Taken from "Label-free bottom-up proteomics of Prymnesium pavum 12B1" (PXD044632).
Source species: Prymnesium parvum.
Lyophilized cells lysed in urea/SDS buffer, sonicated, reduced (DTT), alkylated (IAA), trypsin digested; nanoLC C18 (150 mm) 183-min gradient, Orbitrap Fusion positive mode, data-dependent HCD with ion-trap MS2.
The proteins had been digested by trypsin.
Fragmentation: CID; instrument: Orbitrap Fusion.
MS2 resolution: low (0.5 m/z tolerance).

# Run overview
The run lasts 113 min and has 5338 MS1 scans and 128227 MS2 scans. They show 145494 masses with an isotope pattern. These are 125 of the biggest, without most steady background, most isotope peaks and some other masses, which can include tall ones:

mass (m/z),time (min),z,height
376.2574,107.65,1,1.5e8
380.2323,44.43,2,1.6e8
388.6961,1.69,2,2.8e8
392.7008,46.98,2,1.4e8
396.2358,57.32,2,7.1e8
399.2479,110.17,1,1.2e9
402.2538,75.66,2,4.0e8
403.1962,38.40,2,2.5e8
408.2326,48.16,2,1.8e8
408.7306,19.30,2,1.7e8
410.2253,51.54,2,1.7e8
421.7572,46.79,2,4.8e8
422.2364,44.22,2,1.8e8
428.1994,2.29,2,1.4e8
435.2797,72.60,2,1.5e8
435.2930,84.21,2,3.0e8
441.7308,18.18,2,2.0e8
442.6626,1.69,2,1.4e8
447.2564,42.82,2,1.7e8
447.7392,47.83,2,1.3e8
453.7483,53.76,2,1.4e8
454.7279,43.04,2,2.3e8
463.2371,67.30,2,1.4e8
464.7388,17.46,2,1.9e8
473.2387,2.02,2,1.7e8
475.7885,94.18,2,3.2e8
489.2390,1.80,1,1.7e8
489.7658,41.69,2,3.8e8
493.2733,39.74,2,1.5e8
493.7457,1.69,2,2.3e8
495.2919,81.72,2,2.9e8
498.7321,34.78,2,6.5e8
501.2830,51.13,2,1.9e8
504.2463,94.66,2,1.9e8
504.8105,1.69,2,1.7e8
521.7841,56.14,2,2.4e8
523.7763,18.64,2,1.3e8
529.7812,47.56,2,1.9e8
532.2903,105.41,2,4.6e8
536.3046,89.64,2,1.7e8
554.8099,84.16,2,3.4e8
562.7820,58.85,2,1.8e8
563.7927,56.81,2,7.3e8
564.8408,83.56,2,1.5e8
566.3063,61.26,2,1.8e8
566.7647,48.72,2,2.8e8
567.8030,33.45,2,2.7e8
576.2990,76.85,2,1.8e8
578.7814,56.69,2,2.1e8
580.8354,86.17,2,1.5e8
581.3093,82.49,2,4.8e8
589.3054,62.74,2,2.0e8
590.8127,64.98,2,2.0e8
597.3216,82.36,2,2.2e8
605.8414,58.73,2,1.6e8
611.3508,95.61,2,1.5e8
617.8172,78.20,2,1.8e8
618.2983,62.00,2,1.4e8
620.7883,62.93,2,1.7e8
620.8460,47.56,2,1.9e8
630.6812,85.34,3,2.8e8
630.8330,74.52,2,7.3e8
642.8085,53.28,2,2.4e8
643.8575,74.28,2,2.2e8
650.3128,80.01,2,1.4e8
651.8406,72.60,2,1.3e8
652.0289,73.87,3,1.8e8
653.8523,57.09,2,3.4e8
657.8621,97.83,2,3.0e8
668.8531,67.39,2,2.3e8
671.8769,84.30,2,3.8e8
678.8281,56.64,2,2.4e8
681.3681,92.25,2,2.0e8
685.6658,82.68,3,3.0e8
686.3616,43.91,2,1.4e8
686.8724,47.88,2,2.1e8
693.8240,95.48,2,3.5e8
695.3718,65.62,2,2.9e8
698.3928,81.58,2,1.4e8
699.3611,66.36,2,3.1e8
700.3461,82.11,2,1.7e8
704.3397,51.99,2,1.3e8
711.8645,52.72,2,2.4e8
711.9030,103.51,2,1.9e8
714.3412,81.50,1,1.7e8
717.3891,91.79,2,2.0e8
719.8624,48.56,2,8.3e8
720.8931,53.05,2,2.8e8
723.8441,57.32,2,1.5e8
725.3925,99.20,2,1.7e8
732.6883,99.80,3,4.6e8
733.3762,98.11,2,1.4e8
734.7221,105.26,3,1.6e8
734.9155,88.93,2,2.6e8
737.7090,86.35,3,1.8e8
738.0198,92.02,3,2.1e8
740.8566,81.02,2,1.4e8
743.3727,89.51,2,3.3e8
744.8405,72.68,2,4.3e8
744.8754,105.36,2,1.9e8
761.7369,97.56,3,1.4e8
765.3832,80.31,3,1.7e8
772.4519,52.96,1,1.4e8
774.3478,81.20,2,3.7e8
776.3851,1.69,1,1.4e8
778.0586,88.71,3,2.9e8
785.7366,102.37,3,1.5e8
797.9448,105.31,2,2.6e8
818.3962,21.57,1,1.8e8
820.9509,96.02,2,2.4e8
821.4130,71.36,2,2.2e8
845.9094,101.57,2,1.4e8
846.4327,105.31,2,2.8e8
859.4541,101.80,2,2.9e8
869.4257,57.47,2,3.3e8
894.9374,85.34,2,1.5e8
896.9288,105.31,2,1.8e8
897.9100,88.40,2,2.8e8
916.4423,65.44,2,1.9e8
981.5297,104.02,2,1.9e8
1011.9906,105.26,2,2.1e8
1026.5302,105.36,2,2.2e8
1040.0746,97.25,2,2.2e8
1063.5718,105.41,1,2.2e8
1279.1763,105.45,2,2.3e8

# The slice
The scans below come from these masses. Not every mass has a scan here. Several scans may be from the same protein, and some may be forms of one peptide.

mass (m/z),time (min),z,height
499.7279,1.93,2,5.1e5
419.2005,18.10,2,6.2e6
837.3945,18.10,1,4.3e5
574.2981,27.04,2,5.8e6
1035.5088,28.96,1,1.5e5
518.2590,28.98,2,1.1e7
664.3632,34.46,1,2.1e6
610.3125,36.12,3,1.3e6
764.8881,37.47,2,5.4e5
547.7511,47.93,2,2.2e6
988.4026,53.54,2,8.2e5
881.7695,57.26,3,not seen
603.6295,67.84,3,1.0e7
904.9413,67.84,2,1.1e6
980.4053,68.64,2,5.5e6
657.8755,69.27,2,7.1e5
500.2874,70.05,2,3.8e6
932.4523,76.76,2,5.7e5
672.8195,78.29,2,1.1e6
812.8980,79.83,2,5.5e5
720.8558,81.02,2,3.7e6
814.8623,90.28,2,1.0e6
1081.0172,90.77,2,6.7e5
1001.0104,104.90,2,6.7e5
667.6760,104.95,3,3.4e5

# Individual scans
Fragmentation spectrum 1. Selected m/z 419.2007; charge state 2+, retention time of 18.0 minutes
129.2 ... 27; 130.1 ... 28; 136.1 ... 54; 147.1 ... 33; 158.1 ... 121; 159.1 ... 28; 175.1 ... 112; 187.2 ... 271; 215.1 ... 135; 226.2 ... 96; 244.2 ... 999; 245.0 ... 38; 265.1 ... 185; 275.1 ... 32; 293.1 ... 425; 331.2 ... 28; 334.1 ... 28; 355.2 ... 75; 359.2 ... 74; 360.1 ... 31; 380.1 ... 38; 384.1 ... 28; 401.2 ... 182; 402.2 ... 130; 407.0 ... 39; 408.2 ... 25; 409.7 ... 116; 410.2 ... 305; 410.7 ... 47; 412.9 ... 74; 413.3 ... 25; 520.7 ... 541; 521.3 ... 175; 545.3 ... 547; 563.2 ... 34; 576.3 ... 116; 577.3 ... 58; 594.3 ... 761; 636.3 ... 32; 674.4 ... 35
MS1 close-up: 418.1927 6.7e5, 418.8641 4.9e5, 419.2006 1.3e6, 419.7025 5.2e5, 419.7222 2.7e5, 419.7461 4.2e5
Putative IDs:
  YESVDPK - near certain, 99%
Source protein: S1 motif domain-containing protein (AB1Y20_008465, A0AB34IUL3)
Assignments: 129.2 [y1-H2O+]; 130.1 [y1-NH3+]; 147.1 [y1+]; 226.2 [y2-H2O+]; 244.2 [y2+]; 265.1 [a2+]; 275.1 [b2-H2O+]; 293.1 [b2+]; 359.2 [y3+]; 380.1 [b3+]; 410.2 [parent-H2O++]; 545.3 [y5+]; 576.3 [b5-H2O+]; 577.3 [b5-H2O+ 13C]; 594.3 [b5+]; 674.4 [y6+]

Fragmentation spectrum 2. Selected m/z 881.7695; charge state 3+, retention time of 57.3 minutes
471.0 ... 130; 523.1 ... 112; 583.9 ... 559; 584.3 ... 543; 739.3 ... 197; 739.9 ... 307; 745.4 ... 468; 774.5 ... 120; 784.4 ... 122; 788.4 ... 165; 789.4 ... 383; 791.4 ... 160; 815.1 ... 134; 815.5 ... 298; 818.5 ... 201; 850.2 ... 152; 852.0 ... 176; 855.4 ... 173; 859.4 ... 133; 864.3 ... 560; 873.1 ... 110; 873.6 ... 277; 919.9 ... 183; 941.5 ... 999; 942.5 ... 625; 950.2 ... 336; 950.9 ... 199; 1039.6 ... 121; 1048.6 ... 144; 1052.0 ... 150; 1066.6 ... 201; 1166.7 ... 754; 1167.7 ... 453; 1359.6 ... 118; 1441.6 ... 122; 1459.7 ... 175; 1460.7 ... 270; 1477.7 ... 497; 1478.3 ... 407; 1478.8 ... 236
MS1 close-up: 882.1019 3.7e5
Putative IDs:
  EAPKDPPAPYPADGAPQPVPSAASNAK - very likely, 90%
Source protein: CS domain-containing protein (AB1Y20_017798, A0AB34JMM3)
Assignments: 583.9 [y12++]; 739.3 [b15++]; 745.4 [y8+]; 788.4 [b8-H2O+ or b16++]; 789.4 [y17++]; 815.5 [y25+++]; 852.0 [b17++]; 919.9 [y19++]; 941.5 [y10+]; 942.5 [y10+ 13C]; 950.2 [b19++]; 1048.6 [b10-H2O+]; 1052.0 [y22++]; 1066.6 [b10+]; 1166.7 [y12+]; 1167.7 [y12+ 13C]; 1459.7 [b15-H2O+]; 1460.7 [b15-NH3+]; 1477.7 [b15+]

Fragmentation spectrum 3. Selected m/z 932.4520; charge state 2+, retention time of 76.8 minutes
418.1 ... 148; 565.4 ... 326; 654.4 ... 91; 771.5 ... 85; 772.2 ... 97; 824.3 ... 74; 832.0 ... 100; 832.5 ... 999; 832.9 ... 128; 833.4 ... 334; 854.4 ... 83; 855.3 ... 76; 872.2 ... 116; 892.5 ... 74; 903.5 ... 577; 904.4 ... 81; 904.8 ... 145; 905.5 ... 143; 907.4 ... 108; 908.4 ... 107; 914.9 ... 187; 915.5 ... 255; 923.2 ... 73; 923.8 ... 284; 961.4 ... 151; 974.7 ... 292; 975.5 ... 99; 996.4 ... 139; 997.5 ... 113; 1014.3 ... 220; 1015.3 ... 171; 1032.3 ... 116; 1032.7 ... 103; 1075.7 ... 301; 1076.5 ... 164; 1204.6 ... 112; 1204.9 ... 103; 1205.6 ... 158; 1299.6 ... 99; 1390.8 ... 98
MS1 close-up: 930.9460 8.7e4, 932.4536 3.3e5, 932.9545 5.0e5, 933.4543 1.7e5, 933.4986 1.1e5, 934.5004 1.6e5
Putative IDs:
  ESSGNGQETAAPAVFGLTK - very likely, 90%
Source protein: UBX domain-containing protein (AB1Y20_019405, A0AB34JU11)
Assignments: 418.1 [y4+]; 565.4 [y5+]; 771.5 [b8-H2O+]; 772.2 [b8-NH3+]; 824.3 [y17++]; 832.5 [y8+]; 872.2 [b9-H2O+]; 903.5 [y9+]; 904.4 [y9+ 13C]; 923.8 [parent-H2O++]; 961.4 [b10+]; 974.7 [y10+]; 975.5 [y10+ 13C]; 1014.3 [b11-H2O+]; 1015.3 [b11-H2O+ 13C]; 1032.3 [b11+]; 1075.7 [y11+]; 1076.5 [y11+ 13C]; 1204.6 [y12+]; 1299.6 [b14+]

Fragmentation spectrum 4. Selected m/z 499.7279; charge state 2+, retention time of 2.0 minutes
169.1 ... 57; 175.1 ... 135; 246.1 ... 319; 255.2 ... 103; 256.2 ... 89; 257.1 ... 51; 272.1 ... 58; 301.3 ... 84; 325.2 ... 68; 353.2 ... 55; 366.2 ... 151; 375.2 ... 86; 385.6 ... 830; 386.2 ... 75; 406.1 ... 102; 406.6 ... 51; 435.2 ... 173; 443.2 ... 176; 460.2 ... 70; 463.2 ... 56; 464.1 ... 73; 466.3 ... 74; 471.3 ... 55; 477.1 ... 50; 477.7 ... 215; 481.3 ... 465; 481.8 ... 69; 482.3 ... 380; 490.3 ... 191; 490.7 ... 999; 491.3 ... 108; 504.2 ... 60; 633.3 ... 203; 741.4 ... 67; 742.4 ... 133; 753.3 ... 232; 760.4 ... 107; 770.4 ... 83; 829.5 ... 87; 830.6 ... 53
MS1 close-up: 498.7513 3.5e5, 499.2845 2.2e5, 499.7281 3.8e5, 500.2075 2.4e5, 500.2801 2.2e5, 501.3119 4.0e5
Putative IDs:
  IDHEEEAR - near certain, 99%
Source protein: Anoctamin transmembrane domain-containing protein (AB1Y20_013285, A0AB34INU6)
Assignments: 175.1 [y1+]; 246.1 [y2+]; 366.2 [b3+]; 375.2 [y3+]; 385.6 [y6++]; 443.2 [y7++]; 477.1 [b4-H2O+]; 490.7 [parent-H2O++]; 504.2 [y4+]; 633.3 [y5+]; 753.3 [b6+]; 770.4 [y6+]

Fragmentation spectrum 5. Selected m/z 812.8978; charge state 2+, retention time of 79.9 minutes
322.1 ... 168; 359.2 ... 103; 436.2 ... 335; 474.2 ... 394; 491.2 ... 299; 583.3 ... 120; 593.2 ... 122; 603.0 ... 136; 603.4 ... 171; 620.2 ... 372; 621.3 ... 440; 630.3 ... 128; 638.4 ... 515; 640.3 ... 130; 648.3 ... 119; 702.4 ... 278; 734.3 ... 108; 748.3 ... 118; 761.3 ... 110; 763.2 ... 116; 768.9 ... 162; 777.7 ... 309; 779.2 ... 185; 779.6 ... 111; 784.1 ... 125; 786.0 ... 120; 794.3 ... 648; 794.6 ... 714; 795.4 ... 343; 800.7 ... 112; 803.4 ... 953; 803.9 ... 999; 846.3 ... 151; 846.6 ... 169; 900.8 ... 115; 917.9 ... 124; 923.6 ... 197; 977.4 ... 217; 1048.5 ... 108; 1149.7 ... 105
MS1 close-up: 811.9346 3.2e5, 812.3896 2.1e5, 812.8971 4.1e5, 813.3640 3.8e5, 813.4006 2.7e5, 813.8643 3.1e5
Putative IDs:
  AYQLTAMGSPTLTDR - very likely, 90%
Source protein: UBX domain-containing protein (AB1Y20_019405, A0AB34JU11)
Assignments: 630.3 [b6-H2O+]; 648.3 [b6+]; 702.4 [y6+]; 761.3 [b7-H2O+]; 777.7 [y14++]; 779.2 [b7+]; 803.9 [parent-H2O++]; 846.6 [y8+]; 923.6 [b9+]; 977.4 [y9+]; 1048.5 [y10+]; 1149.7 [y11+]

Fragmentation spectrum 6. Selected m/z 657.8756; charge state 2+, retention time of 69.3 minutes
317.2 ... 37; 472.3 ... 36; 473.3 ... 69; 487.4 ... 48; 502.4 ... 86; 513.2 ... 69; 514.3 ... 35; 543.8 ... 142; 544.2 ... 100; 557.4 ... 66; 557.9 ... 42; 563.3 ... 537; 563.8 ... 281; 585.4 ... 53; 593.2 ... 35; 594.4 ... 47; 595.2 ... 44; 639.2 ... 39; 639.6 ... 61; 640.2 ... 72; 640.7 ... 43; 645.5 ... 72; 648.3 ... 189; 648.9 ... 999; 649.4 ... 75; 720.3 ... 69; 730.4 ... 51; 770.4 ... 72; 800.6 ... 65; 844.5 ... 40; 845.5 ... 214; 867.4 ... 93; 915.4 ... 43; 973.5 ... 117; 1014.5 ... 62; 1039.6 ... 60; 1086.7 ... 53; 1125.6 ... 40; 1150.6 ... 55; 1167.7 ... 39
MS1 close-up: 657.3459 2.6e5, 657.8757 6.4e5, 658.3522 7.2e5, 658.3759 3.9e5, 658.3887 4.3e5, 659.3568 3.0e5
Putative IDs:
  EVIKDVELLEK - near certain, 99%
Source protein: VDE lipocalin domain-containing protein (AB1Y20_002435, A0AB34J932)
Assignments: 487.4 [y8++]; 502.4 [y4+]; 543.8 [y9++]; 557.4 [a5+]; 585.4 [b5+]; 648.9 [parent-H2O++]; 730.4 [y6+]; 845.5 [y7+]; 973.5 [y8+]; 1039.6 [b9+]; 1086.7 [y9+]; 1150.6 [b10-H2O+]; 1167.7 [y10-H2O+]

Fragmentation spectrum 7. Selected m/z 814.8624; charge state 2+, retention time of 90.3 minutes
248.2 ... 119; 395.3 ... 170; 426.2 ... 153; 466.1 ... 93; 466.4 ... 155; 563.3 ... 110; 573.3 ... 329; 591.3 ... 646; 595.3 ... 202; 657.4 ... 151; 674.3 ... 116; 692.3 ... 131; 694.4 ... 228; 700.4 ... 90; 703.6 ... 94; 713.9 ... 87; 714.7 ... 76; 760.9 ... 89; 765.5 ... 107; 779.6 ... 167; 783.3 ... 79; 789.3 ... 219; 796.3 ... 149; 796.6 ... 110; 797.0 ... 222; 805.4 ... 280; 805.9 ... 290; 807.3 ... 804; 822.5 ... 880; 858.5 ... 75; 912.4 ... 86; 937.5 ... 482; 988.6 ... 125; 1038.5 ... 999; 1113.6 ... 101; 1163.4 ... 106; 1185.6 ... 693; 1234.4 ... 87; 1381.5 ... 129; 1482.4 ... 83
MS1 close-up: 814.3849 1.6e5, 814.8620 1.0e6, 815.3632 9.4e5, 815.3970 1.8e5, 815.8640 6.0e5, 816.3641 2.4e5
Putative IDs:
  C[Pyro-carbamidomethyl]GDKFTDGAVEAFTK - likely, 70%
  anything else - long shot, 30%
Source protein: VDE lipocalin domain-containing protein (AB1Y20_002435, A0AB34J932), if the peptide is right
Assignments: 248.2 [y2+]; 395.3 [y3+]; 426.2 [b4-H2O+]; 466.4 [y4+]; 563.3 [a5+]; 573.3 [b5-H2O+]; 591.3 [b5+]; 595.3 [y5+]; 657.4 [y12++]; 674.3 [b6-H2O+]; 692.3 [b6+]; 694.4 [y6+]; 765.5 [y7+]; 789.3 [b7-H2O+]; 805.4 [y8-NH3+]; 805.9 [parent-H2O++]; 807.3 [b7+]; 822.5 [y8+]; 937.5 [y9+]; 1038.5 [y10+]; 1163.4 [b11+]; 1185.6 [y11+]; 1234.4 [b12+]; 1381.5 [b13+]

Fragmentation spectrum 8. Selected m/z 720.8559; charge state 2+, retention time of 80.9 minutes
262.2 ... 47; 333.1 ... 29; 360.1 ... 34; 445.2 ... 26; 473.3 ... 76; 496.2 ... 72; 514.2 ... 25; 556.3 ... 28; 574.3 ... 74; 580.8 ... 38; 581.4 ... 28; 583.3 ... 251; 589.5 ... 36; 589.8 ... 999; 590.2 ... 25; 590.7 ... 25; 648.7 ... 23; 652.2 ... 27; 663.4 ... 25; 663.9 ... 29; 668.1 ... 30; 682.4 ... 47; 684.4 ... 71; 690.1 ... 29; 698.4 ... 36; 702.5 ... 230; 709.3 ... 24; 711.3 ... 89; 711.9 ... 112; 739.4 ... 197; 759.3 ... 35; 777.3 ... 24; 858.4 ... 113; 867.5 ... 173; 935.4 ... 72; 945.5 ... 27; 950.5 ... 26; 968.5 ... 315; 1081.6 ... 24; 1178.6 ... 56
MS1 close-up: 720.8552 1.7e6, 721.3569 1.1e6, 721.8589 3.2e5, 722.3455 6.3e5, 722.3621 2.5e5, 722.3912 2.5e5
Putative IDs:
  FDPITQGVSYASR - near certain, 99%
Source protein: Anoctamin transmembrane domain-containing protein (AB1Y20_013285, A0AB34INU6)
Assignments: 262.2 [y2+]; 333.1 [y3+]; 360.1 [b3+]; 445.2 [a4+]; 473.3 [b4+]; 496.2 [y4+]; 556.3 [b5-H2O+]; 574.3 [b5+]; 583.3 [y5+]; 589.8 [y11++]; 682.4 [y6+]; 684.4 [b6-H2O+]; 702.5 [b6+]; 711.9 [parent-H2O++]; 739.4 [y7+]; 759.3 [b7+]; 858.4 [b8+]; 867.5 [y8+]; 945.5 [b9+]; 950.5 [y9-H2O+]; 968.5 [y9+]; 1081.6 [y10+]; 1178.6 [y11+]

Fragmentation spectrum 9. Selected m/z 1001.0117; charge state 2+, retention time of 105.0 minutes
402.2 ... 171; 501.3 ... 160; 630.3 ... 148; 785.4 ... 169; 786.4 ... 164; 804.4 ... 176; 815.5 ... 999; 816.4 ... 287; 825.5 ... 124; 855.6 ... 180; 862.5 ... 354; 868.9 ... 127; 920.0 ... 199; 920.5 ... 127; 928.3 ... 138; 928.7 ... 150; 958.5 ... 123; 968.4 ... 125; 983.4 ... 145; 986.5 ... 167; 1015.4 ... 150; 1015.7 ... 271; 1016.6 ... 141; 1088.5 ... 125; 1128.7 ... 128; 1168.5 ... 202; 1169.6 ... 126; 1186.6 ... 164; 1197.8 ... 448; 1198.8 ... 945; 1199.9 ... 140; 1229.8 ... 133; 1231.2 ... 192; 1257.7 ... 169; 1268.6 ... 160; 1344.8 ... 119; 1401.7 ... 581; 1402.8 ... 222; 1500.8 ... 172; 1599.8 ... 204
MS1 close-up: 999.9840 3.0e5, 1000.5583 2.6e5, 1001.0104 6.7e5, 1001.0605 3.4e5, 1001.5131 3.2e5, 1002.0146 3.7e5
Putative IDs:
  EGGVSAVGSELSIGQEVQVR - near certain, 99%
Source protein: S1 motif domain-containing protein (AB1Y20_008465, A0AB34IUL3)
Assignments: 402.2 [y3+]; 501.3 [b6+ or y4+]; 630.3 [y5+]; 815.5 [y7+]; 816.4 [y7+ 13C]; 928.7 [y8+]; 958.5 [a11+]; 968.4 [b11-H2O+]; 986.5 [b11+]; 1015.7 [y9+]; 1016.6 [y9+ 13C]; 1128.7 [y10+]; 1168.5 [b13-H2O+]; 1169.6 [b13-H2O+ 13C]; 1186.6 [b13+]; 1257.7 [y11+]; 1344.8 [y12+]; 1401.7 [y13+]; 1402.8 [y13+ 13C]; 1500.8 [y14+]; 1599.8 [b17+]

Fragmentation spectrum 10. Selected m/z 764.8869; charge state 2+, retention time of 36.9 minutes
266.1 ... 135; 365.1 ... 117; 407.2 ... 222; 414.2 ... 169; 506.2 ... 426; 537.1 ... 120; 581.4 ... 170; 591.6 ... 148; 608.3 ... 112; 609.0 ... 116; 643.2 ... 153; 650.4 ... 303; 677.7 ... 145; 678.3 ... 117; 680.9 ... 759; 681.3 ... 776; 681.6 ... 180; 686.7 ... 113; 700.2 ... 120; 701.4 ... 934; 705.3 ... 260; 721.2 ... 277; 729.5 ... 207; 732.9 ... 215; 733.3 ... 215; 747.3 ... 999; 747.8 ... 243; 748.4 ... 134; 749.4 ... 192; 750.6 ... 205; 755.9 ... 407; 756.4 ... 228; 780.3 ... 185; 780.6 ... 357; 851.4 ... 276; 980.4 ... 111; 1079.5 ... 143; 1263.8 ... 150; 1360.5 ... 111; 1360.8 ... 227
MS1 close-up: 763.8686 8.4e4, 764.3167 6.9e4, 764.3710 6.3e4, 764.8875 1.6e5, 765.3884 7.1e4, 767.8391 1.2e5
Putative IDs:
  APPPADEAPAPTPAAR - very likely, 90%
Source protein: Uncharacterized protein (AB1Y20_002374, A0AB34J8S8)
Assignments: 266.1 [b3+]; 414.2 [y4+]; 650.4 [a7+]; 678.3 [b7+]; 681.3 [y14++]; 729.5 [y15++]; 749.4 [b8+]; 755.9 [parent-H2O++]; 780.6 [y8+]; 851.4 [y9+]; 980.4 [y10+]; 1263.8 [y13+]; 1360.8 [y14+]

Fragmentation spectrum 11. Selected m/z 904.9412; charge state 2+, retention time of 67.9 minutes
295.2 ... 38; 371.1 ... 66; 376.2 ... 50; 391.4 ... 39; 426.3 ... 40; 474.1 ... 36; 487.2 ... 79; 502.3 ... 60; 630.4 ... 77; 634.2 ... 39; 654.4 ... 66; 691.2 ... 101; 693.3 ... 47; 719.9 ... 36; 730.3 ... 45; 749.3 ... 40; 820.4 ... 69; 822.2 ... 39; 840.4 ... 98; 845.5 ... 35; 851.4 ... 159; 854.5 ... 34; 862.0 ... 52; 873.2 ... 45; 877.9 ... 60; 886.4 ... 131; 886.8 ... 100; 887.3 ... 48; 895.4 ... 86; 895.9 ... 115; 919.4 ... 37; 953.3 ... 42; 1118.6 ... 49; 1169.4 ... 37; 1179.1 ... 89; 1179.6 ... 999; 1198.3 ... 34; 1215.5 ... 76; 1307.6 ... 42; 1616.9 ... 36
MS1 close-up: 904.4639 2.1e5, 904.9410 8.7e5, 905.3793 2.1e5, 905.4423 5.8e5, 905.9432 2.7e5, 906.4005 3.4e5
Putative IDs:
  IGLSMKPYVEGEENSR - near certain, 99%
Source protein: S1 motif domain-containing protein (AB1Y20_008465, A0AB34IUL3)
Assignments: 376.2 [y3+]; 487.2 [y4-H2O+]; 502.3 [b5+]; 630.4 [b6+]; 634.2 [y5+]; 654.4 [y11++]; 691.2 [y6+]; 719.9 [y12++]; 820.4 [y7+]; 895.9 [parent-H2O++]; 919.4 [y8+]; 1118.6 [b10+]; 1179.6 [y10+]; 1307.6 [y11+]; 1616.9 [b15-H2O+]

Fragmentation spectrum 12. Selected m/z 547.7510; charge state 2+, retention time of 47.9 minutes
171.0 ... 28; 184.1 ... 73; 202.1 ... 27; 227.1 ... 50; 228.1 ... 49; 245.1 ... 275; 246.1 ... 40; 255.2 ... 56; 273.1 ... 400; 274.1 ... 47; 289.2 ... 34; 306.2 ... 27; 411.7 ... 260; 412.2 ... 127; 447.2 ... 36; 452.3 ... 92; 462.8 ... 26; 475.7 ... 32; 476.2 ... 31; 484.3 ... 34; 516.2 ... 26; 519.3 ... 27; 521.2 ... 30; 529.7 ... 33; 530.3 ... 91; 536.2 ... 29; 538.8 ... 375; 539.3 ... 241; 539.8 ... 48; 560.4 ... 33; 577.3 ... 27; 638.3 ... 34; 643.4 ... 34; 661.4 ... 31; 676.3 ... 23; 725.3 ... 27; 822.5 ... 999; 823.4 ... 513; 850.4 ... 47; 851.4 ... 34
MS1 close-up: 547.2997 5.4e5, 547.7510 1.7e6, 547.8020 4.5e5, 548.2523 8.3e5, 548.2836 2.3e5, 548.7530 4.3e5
Putative IDs:
  GSGAPSWYNR - near certain, 99%
Source protein: Anoctamin transmembrane domain-containing protein (AB1Y20_013285, A0AB34INU6)
Assignments: 184.1 [b3-H2O+]; 202.1 [b3+]; 245.1 [a4+]; 255.2 [b4-H2O+]; 273.1 [b4+]; 289.2 [y2+]; 411.7 [y6++]; 452.3 [y3+]; 519.3 [y9++]; 538.8 [parent-H2O++]; 638.3 [y4+]; 643.4 [b7+]; 725.3 [y5+]; 822.5 [y6+]; 823.4 [y6+ 13C]

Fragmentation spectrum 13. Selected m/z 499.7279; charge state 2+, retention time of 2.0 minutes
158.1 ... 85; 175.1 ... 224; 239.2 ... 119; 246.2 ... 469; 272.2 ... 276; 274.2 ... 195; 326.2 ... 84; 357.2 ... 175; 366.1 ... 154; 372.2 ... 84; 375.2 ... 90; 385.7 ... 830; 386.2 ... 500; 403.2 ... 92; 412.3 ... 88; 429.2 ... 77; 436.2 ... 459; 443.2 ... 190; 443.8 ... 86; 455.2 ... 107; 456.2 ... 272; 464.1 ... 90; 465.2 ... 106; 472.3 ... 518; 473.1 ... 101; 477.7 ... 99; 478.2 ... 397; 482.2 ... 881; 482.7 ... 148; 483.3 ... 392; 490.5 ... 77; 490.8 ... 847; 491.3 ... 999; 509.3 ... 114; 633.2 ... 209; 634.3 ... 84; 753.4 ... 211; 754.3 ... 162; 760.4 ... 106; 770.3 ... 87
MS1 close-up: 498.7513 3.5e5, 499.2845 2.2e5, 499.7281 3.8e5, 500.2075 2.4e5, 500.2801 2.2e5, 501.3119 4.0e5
Same precursor as scan 4 and at about the same time. The peaks in common include scan 4's b6+, y1+, y2+, y3+, y5+, y6+, y6++ and y7++.
Putative IDs:
  IDHEEEAR - near certain, 99%
Source protein: Anoctamin transmembrane domain-containing protein (AB1Y20_013285, A0AB34INU6)
Assignments: 158.1 [y1-NH3+]; 175.1 [y1+]; 246.2 [y2+]; 357.2 [y3-H2O+]; 366.1 [b3+]; 375.2 [y3+]; 385.7 [y6++]; 443.2 [y7++]; 490.8 [parent-H2O++]; 633.2 [y5+]; 634.3 [y5+ 13C]; 753.4 [b6+]; 770.3 [y6+]

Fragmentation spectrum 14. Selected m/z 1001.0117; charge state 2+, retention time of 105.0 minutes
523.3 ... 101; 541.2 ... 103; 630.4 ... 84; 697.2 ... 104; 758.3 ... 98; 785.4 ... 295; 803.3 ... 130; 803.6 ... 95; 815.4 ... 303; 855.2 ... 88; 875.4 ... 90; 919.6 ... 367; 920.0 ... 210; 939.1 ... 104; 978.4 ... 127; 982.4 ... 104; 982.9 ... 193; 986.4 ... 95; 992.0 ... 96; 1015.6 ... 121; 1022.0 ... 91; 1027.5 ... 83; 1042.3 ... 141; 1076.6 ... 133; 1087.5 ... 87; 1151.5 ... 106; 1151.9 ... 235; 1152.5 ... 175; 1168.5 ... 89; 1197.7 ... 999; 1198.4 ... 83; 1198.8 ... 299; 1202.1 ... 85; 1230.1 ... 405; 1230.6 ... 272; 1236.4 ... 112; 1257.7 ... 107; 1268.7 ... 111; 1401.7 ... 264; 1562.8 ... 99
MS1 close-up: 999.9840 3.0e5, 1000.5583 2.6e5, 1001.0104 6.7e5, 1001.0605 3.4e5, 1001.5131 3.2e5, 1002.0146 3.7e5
The same precursor as scan 9 and at about the same time. Recurring here: scan 9's b11+, y5+, y7+, y9+, y11+ and y13+.
Putative IDs:
  EGGVSAVGSELSIGQEVQVR - very likely, 90%
Source protein: S1 motif domain-containing protein (AB1Y20_008465, A0AB34IUL3)
Assignments: 630.4 [y5+]; 758.3 [y6+]; 815.4 [y7+]; 986.4 [b11+]; 992.0 [parent-H2O++]; 1015.6 [y9+]; 1168.5 [b13-H2O+]; 1257.7 [y11+]; 1401.7 [y13+]

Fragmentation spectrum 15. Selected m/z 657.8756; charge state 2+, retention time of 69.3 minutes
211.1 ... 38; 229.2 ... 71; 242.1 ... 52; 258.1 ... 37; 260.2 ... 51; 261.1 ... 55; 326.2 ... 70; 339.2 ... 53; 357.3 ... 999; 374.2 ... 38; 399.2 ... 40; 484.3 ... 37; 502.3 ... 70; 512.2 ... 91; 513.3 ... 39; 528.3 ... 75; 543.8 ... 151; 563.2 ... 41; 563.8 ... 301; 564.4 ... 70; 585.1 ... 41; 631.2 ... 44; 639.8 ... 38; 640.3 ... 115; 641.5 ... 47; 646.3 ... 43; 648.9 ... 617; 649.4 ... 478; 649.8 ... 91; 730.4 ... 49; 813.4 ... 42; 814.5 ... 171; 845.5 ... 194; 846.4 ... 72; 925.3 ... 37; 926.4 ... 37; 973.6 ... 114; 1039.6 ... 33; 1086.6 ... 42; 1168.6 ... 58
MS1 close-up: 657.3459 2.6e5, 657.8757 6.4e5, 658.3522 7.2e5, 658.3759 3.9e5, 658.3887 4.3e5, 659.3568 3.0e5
The same precursor as scan 6 and at about the same time. Shared peaks include that scan's b9+, y4+, y6+, y7+, y8+, y9+ and y9++.
Putative IDs:
  EVIKDVELLEK - near certain, 99%
Source protein: VDE lipocalin domain-containing protein (AB1Y20_002435, A0AB34J932)
Assignments: 211.1 [b2-H2O+]; 229.2 [b2+]; 258.1 [y2-H2O+]; 484.3 [y4-H2O+]; 502.3 [y4+]; 543.8 [y9++]; 631.2 [y5+]; 648.9 [parent-H2O++]; 730.4 [y6+]; 813.4 [b7+]; 845.5 [y7+]; 846.4 [y7+ 13C]; 926.4 [b8+]; 973.6 [y8+]; 1039.6 [b9+]; 1086.6 [y9+]; 1168.6 [b10+]

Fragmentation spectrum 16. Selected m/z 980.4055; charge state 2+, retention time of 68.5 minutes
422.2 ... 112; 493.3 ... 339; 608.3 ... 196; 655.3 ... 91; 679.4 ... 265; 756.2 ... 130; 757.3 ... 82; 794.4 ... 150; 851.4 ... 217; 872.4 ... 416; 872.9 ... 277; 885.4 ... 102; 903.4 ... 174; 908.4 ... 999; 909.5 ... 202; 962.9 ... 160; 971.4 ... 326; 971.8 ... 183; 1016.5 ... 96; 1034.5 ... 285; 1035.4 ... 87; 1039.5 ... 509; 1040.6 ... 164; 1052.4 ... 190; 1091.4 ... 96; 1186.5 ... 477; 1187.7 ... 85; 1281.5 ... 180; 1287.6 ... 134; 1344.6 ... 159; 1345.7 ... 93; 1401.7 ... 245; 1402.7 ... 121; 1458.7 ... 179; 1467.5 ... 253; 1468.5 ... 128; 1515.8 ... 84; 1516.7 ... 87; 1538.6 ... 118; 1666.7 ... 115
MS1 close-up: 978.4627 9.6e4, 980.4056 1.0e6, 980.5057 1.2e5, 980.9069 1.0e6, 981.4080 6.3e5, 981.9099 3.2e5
Putative IDs:
  SEGGGGGGGGTFMGGDADAQFK - near certain, 99%
Source protein: S1 motif domain-containing protein (AB1Y20_008465, A0AB34IUL3)
Assignments: 422.2 [y3+]; 493.3 [y4+]; 608.3 [y5+]; 655.3 [b10-H2O+]; 679.4 [y6+]; 756.2 [b11-H2O+]; 757.3 [b11-H2O+ 13C]; 794.4 [y7+]; 851.4 [y8+]; 872.4 [y20++]; 903.4 [b12-H2O+]; 908.4 [y9+]; 909.5 [y9+ 13C]; 971.4 [parent-H2O++]; 1034.5 [b13-H2O+]; 1035.4 [b13-H2O+ 13C]; 1039.5 [y10+]; 1040.6 [y10+ 13C]; 1052.4 [b13+]; 1091.4 [b14-H2O+]; 1186.5 [y11+]; 1187.7 [y11+ 13C]; 1281.5 [b16+]; 1287.6 [y12+]; 1344.6 [y13+]; 1345.7 [y13+ 13C]; 1401.7 [y14+]; 1402.7 [y14+ 13C]; 1458.7 [y15+]; 1467.5 [b18+]; 1468.5 [b18+ 13C]; 1515.8 [y16+]; 1516.7 [y16+ 13C]; 1538.6 [b19+]; 1666.7 [b20+]

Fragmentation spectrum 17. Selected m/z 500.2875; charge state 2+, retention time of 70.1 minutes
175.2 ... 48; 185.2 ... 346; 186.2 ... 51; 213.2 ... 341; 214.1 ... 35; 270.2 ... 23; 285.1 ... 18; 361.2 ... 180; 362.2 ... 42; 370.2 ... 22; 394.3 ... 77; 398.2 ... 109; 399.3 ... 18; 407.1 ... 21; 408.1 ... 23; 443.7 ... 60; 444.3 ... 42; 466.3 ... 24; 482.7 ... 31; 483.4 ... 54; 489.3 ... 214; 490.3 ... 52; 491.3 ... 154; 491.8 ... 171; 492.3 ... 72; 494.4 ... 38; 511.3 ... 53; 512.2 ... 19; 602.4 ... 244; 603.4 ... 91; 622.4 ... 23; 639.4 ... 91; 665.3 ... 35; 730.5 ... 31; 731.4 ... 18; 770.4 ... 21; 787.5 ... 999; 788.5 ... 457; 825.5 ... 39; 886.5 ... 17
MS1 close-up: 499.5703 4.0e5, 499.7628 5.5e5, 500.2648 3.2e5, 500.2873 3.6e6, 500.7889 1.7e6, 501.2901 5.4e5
Putative IDs:
  LVGQLQWR - near certain, 99%
Source protein: VDE lipocalin domain-containing protein (AB1Y20_002435, A0AB34J932)
Assignments: 175.2 [y1+]; 185.2 [a2+]; 213.2 [b2+]; 270.2 [b3+]; 361.2 [y2+]; 362.2 [y2+ 13C]; 394.3 [y6++]; 398.2 [b4+]; 399.3 [b4+ 13C]; 443.7 [y7++]; 483.4 [a5+]; 489.3 [y3+]; 490.3 [y3+ 13C]; 491.3 [parent-H2O++]; 494.4 [b5-NH3+]; 511.3 [b5+]; 512.2 [b5+ 13C]; 602.4 [y4+]; 603.4 [y4+ 13C]; 622.4 [b6-NH3+]; 639.4 [b6+]; 730.5 [y5+]; 731.4 [y5+ 13C]; 770.4 [y6-NH3+]; 787.5 [y6+]; 788.5 [y6+ 13C]; 825.5 [b7+]; 886.5 [y7+]

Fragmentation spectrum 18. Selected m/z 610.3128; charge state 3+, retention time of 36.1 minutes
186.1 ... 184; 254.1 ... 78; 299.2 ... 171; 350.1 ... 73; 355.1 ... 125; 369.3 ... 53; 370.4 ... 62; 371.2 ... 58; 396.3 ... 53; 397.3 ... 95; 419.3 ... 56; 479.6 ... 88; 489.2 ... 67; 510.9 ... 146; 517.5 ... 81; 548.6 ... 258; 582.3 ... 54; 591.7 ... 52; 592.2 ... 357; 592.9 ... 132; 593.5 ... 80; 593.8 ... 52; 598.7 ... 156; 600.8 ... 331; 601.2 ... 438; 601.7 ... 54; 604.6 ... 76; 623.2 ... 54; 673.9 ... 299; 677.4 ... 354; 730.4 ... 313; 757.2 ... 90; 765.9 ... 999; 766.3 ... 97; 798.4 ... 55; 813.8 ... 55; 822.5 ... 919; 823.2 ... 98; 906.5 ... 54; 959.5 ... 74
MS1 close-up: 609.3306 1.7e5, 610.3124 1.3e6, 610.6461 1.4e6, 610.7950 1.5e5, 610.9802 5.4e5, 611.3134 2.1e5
Putative IDs:
  GQLALTC[Carbamidomethyl]KEEAAERPR - near certain, 99%
Source protein: S1 motif domain-containing protein (AB1Y20_008465, A0AB34IUL3)
Assignments: 186.1 [b2+]; 254.1 [y2-H2O+]; 299.2 [b3+]; 370.4 [b4+]; 479.6 [y8++]; 510.9 [y13+++]; 592.2 [b11-H2O++]; 601.2 [b11++]; 604.6 [parent-H2O+++]; 623.2 [y10++]; 673.9 [y11++]; 730.4 [y12++]; 757.2 [y13-H2O++]; 765.9 [y13++]; 822.5 [y14++]

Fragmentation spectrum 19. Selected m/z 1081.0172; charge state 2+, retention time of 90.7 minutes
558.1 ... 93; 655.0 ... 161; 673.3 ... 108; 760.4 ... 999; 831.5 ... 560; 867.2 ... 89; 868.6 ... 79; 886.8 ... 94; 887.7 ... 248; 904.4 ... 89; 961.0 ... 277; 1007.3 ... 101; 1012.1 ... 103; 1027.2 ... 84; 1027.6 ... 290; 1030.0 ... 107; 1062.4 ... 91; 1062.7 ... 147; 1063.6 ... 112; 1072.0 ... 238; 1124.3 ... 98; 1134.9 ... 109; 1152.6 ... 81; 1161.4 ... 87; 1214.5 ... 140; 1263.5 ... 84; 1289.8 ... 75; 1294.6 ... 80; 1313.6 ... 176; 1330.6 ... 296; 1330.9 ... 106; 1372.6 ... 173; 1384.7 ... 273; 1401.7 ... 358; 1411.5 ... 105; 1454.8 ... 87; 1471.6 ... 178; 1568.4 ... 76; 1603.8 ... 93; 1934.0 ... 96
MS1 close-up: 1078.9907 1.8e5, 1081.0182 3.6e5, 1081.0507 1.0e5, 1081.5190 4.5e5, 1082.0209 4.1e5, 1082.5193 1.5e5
Putative IDs:
  QVFDSIVDDDPVAPSGSVTGR - very likely, 90%
Source protein: Anoctamin transmembrane domain-containing protein (AB1Y20_013285, A0AB34INU6)
Assignments: 673.3 [b6-NH3+]; 760.4 [y8+]; 831.5 [y9+]; 904.4 [b8+]; 1027.6 [y11+]; 1072.0 [parent-H2O++]; 1214.5 [b11-NH3+]; 1313.6 [b12-NH3+]; 1330.6 [b12+]; 1372.6 [y14+]; 1384.7 [b13-NH3+]; 1401.7 [b13+]; 1454.8 [y15-NH3+]; 1471.6 [y15+]; 1934.0 [y19+]

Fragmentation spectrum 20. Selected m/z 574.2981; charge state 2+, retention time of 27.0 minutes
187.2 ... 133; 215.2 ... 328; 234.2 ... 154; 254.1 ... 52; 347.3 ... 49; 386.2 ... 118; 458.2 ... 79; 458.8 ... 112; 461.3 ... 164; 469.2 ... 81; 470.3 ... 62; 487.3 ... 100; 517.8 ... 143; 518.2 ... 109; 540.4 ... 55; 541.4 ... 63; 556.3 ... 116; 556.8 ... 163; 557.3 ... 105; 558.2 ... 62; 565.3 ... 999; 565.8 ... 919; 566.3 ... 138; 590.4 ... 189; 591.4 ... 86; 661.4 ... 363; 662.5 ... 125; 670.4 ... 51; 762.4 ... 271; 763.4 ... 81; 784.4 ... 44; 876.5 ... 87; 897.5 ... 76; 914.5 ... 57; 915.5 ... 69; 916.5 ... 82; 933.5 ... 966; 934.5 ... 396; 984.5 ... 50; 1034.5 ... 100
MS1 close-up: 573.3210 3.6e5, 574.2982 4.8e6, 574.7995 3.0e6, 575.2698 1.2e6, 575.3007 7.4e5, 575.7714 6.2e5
Putative IDs:
  LTGNTAENLSK - near certain, 99%
Source protein: Anoctamin transmembrane domain-containing protein (AB1Y20_013285, A0AB34INU6)
Assignments: 187.2 [a2+]; 215.2 [b2+]; 234.2 [y2+]; 254.1 [b3-H2O+]; 347.3 [y3+]; 386.2 [b4+]; 458.2 [y9-H2O++]; 461.3 [y4+]; 469.2 [b5-H2O+]; 487.3 [b5+]; 517.8 [y10++]; 540.4 [b6-H2O+]; 541.4 [b6-NH3+]; 565.3 [parent-H2O++]; 590.4 [y5+]; 591.4 [y5+ 13C]; 661.4 [y6+]; 662.5 [y6+ 13C]; 670.4 [b7-NH3+]; 762.4 [y7+]; 763.4 [y7+ 13C]; 784.4 [b8-NH3+]; 876.5 [y8+]; 897.5 [b9-NH3+]; 914.5 [b9+]; 915.5 [y9-H2O+]; 916.5 [y9-NH3+]; 933.5 [y9+]; 934.5 [y9+ 13C]; 984.5 [b10-NH3+]; 1034.5 [y10+]

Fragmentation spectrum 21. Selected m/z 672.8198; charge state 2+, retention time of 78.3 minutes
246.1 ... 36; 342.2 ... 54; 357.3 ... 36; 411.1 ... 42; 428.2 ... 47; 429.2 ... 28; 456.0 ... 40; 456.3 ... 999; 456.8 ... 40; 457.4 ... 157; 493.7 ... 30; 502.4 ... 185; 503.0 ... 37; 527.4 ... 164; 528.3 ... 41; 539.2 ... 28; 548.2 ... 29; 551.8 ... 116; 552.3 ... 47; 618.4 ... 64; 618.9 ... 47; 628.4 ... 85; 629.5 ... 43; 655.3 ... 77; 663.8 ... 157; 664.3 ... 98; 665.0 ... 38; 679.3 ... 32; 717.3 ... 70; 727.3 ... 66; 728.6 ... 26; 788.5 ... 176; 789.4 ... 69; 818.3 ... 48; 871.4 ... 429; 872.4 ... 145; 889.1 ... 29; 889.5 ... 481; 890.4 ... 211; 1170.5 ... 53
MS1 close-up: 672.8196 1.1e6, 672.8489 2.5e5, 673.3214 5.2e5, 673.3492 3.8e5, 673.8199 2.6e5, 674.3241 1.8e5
Putative IDs:
  C[Pyro-carbamidomethyl]VVSQC[Carbamidomethyl]TAPLAR - likely, 75%
  anything else - long shot, 25%
Source protein: VDE lipocalin domain-containing protein (AB1Y20_002435, A0AB34J932), if the peptide is right
Assignments: 246.1 [y2+]; 342.2 [b3+]; 411.1 [b4-H2O+]; 429.2 [b4+]; 456.3 [y4+]; 502.4 [y9++]; 527.4 [y5+]; 528.3 [y5+ 13C]; 539.2 [b5-H2O+]; 551.8 [y10++]; 628.4 [y6+]; 629.5 [y6+ 13C]; 663.8 [parent-H2O++]; 717.3 [b6+]; 788.5 [y7+]; 789.4 [y7+ 13C]; 818.3 [b7+]; 871.4 [b8-H2O+]; 889.5 [b8+]; 890.4 [b8+ 13C]; 1170.5 [b11+]

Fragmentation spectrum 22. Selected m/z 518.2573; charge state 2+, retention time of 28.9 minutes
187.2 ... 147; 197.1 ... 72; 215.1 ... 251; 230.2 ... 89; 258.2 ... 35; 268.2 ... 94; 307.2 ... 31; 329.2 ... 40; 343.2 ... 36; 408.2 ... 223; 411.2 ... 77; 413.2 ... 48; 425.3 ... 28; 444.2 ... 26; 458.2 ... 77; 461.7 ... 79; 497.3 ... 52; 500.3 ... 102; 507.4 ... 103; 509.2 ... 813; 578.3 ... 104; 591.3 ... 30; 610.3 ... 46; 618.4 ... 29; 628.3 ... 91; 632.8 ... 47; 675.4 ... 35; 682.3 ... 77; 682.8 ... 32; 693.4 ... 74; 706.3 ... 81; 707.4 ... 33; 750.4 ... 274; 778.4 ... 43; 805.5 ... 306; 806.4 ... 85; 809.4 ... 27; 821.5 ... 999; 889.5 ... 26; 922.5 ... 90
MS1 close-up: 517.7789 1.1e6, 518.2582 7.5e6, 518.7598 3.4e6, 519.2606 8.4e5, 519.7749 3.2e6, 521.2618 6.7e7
Putative IDs:
  LTAGDAVTC[Carbamidomethyl]K - near certain, 99%
Source protein: S1 motif domain-containing protein (AB1Y20_008465, A0AB34IUL3)
Assignments: 187.2 [a2+]; 197.1 [b2-H2O+]; 215.1 [b2+]; 258.2 [a3+]; 268.2 [b3-H2O+]; 307.2 [y2+]; 343.2 [b4+]; 408.2 [y3+]; 411.2 [y8++]; 458.2 [b5+]; 461.7 [y9++]; 507.4 [y4+]; 509.2 [parent-H2O++]; 578.3 [y5+]; 610.3 [b7-H2O+]; 628.3 [b7+]; 675.4 [y6-H2O+]; 693.4 [y6+]; 750.4 [y7+]; 821.5 [y8+]; 889.5 [b9+]; 922.5 [y9+]

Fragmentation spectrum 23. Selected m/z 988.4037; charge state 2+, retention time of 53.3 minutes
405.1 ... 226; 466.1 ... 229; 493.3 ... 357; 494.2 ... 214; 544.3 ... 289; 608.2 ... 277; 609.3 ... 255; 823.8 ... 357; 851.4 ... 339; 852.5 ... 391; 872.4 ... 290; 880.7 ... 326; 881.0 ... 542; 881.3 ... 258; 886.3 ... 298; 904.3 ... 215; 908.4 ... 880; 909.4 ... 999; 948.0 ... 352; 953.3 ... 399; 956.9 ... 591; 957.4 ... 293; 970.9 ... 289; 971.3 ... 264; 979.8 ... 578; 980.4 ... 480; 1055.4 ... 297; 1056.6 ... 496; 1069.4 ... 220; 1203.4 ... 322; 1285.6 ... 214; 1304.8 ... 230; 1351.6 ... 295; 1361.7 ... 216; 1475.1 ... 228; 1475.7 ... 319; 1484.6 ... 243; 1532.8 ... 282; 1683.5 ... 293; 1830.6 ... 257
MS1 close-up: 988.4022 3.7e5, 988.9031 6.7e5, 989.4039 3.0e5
Against scan 16, the neutral mass is about 16.00 Da heavier. The peaks in common include that scan's y4+, y5+, y8+ and y9+. Shifted by that mass, divided by the ion's charge: that scan's y10+ to 1055.4, y20++ to 880.7.
Putative IDs:
  SEGGGGGGGGTFM[Oxidation]GGDADAQFK - very likely, 90%
Source protein: S1 motif domain-containing protein (AB1Y20_008465, A0AB34IUL3)
Assignments: 405.1 [y3-NH3+]; 493.3 [y4+]; 608.2 [y5+]; 823.8 [y18++]; 851.4 [y8+]; 880.7 [y20++]; 908.4 [y9+]; 979.8 [parent-H2O++]; 1055.4 [y10+]; 1285.6 [y12-H2O+]

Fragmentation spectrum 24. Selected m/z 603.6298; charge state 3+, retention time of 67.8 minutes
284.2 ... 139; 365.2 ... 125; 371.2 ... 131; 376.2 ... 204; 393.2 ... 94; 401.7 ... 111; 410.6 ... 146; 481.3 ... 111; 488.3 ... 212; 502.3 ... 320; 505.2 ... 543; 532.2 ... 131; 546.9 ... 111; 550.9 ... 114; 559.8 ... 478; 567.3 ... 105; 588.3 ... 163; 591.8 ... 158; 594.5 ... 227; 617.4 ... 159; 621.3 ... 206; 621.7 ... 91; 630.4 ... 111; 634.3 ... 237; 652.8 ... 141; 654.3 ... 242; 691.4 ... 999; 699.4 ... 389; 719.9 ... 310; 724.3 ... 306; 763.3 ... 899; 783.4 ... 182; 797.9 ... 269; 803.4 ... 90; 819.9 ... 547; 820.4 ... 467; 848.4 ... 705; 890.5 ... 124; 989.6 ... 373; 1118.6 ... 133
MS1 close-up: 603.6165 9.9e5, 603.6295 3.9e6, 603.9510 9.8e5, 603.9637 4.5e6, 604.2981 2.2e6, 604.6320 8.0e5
Same neutral mass as scan 11, at another charge and at about the same time. Recurring here: scan 11's b6+, b10+, y3+, y5+, y6+, y7+, y11++ and y12++.
Putative IDs:
  IGLSMKPYVEGEENSR - near certain, 99%
Source protein: S1 motif domain-containing protein (AB1Y20_008465, A0AB34IUL3)
Assignments: 284.2 [b3+]; 371.2 [b4+]; 376.2 [y3+]; 410.6 [y7++]; 488.3 [y4-NH3+]; 502.3 [b5+]; 505.2 [y4+]; 550.9 [b10-H2O++]; 559.8 [b10++]; 588.3 [b11++]; 617.4 [y5-NH3+]; 630.4 [b6+]; 634.3 [y5+]; 652.8 [b12++]; 654.3 [y11++]; 691.4 [y6+]; 699.4 [a7+]; 719.9 [y12++]; 763.3 [y13++]; 803.4 [y7-NH3+]; 819.9 [y14++]; 820.4 [y7+]; 848.4 [y15++]; 890.5 [b8+]; 989.6 [b9+]; 1118.6 [b10+]

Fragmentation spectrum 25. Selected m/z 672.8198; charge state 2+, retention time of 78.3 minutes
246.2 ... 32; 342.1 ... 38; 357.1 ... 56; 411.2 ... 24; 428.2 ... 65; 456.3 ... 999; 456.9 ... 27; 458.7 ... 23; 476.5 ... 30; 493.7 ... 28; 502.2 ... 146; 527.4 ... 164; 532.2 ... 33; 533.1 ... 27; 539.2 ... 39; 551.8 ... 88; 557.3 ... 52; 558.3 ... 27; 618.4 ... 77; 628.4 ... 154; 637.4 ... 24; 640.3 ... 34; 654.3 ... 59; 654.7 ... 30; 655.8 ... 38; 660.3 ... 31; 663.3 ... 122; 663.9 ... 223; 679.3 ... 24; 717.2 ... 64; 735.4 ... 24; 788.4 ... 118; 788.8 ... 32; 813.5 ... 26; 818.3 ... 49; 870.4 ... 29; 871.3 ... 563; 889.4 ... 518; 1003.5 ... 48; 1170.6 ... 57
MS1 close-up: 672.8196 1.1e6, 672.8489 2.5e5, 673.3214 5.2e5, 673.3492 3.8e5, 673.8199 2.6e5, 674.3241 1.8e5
Putative IDs:
  C[Pyro-carbamidomethyl]VVSQC[Carbamidomethyl]TAPLAR - likely, 75%
  anything else - long shot, 25%
Source protein: VDE lipocalin domain-containing protein (AB1Y20_002435, A0AB34J932), if the peptide is right
Assignments: 246.2 [y2+]; 342.1 [b3+]; 411.2 [b4-H2O+]; 456.3 [y4+]; 458.7 [y8++]; 502.2 [y9++]; 527.4 [y5+]; 539.2 [b5-H2O+]; 551.8 [y10++]; 557.3 [b5+]; 628.4 [y6+]; 663.9 [parent-H2O++]; 717.2 [b6+]; 788.4 [y7+]; 818.3 [b7+]; 871.3 [b8-H2O+]; 889.4 [b8+]; 1003.5 [y9+]; 1170.6 [b11+]

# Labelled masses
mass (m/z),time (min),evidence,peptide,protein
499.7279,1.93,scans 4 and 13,IDHEEEAR,Anoctamin transmembrane domain-containing protein (A0AB34INU6)
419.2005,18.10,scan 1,YESVDPK,S1 motif domain-containing protein (A0AB34IUL3)
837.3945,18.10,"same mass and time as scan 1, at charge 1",YESVDPK,S1 motif domain-containing protein (A0AB34IUL3)
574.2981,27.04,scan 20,LTGNTAENLSK,Anoctamin transmembrane domain-containing protein (A0AB34INU6)
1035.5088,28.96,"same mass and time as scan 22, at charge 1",LTAGDAVTC[Carbamidomethyl]K,S1 motif domain-containing protein (A0AB34IUL3)
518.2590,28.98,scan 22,LTAGDAVTC[Carbamidomethyl]K,S1 motif domain-containing protein (A0AB34IUL3)
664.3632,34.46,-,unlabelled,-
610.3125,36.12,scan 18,GQLALTC[Carbamidomethyl]KEEAAERPR,S1 motif domain-containing protein (A0AB34IUL3)
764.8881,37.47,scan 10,APPPADEAPAPTPAAR,Uncharacterized protein (A0AB34J8S8)
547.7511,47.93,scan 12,GSGAPSWYNR,Anoctamin transmembrane domain-containing protein (A0AB34INU6)
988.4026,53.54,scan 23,SEGGGGGGGGTFM[Oxidation]GGDADAQFK,S1 motif domain-containing protein (A0AB34IUL3)
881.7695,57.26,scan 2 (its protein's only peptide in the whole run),EAPKDPPAPYPADGAPQPVPSAASNAK,CS domain-containing protein (A0AB34JMM3) (rests on one peptide)
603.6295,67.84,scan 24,IGLSMKPYVEGEENSR,S1 motif domain-containing protein (A0AB34IUL3)
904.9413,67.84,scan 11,IGLSMKPYVEGEENSR,S1 motif domain-containing protein (A0AB34IUL3)
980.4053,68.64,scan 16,SEGGGGGGGGTFMGGDADAQFK,S1 motif domain-containing protein (A0AB34IUL3)
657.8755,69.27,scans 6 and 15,EVIKDVELLEK,VDE lipocalin domain-containing protein (A0AB34J932)
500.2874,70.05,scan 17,LVGQLQWR,VDE lipocalin domain-containing protein (A0AB34J932)
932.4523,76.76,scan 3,ESSGNGQETAAPAVFGLTK,UBX domain-containing protein (A0AB34JU11)
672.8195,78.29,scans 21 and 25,C[Pyro-carbamidomethyl]VVSQC[Carbamidomethyl]TAPLAR (uncertain),"VDE lipocalin domain-containing protein (A0AB34J932), if the peptide is right"
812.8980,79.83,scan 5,AYQLTAMGSPTLTDR,UBX domain-containing protein (A0AB34JU11)
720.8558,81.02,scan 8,FDPITQGVSYASR,Anoctamin transmembrane domain-containing protein (A0AB34INU6)
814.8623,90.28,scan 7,C[Pyro-carbamidomethyl]GDKFTDGAVEAFTK (uncertain),"VDE lipocalin domain-containing protein (A0AB34J932), if the peptide is right"
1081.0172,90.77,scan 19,QVFDSIVDDDPVAPSGSVTGR,Anoctamin transmembrane domain-containing protein (A0AB34INU6)
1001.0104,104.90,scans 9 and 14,EGGVSAVGSELSIGQEVQVR,S1 motif domain-containing protein (A0AB34IUL3)
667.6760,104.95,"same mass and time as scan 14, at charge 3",EGGVSAVGSELSIGQEVQVR,S1 motif domain-containing protein (A0AB34IUL3)

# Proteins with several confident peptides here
- Scans 1, 9, 11, 14, 16, 18, 22, 23 and 24: 6 peptides of S1 motif domain-containing protein (AB1Y20_008465, A0AB34IUL3). These scans cover residues 133-142, 151-166, 175-181, 215-234, 245-260 and 267-288 of its 334 residues.
- Scans 3 and 5: 2 peptides of UBX domain-containing protein (AB1Y20_019405, A0AB34JU11). These scans cover residues 115-133 and 373-387 of its 407 residues.
- Scans 4, 8, 12, 13, 19 and 20: 5 peptides of Anoctamin transmembrane domain-containing protein (AB1Y20_013285, A0AB34INU6). These scans cover residues 10-17, 70-80, 816-828, 881-890 and 1039-1059 of its 1060 residues.
- Scans 6, 15 and 17: 2 peptides of VDE lipocalin domain-containing protein (AB1Y20_002435, A0AB34J932). These scans cover residues 174-181 and 321-331 of its 367 residues. Scans 7, 21 and 25 may belong here too.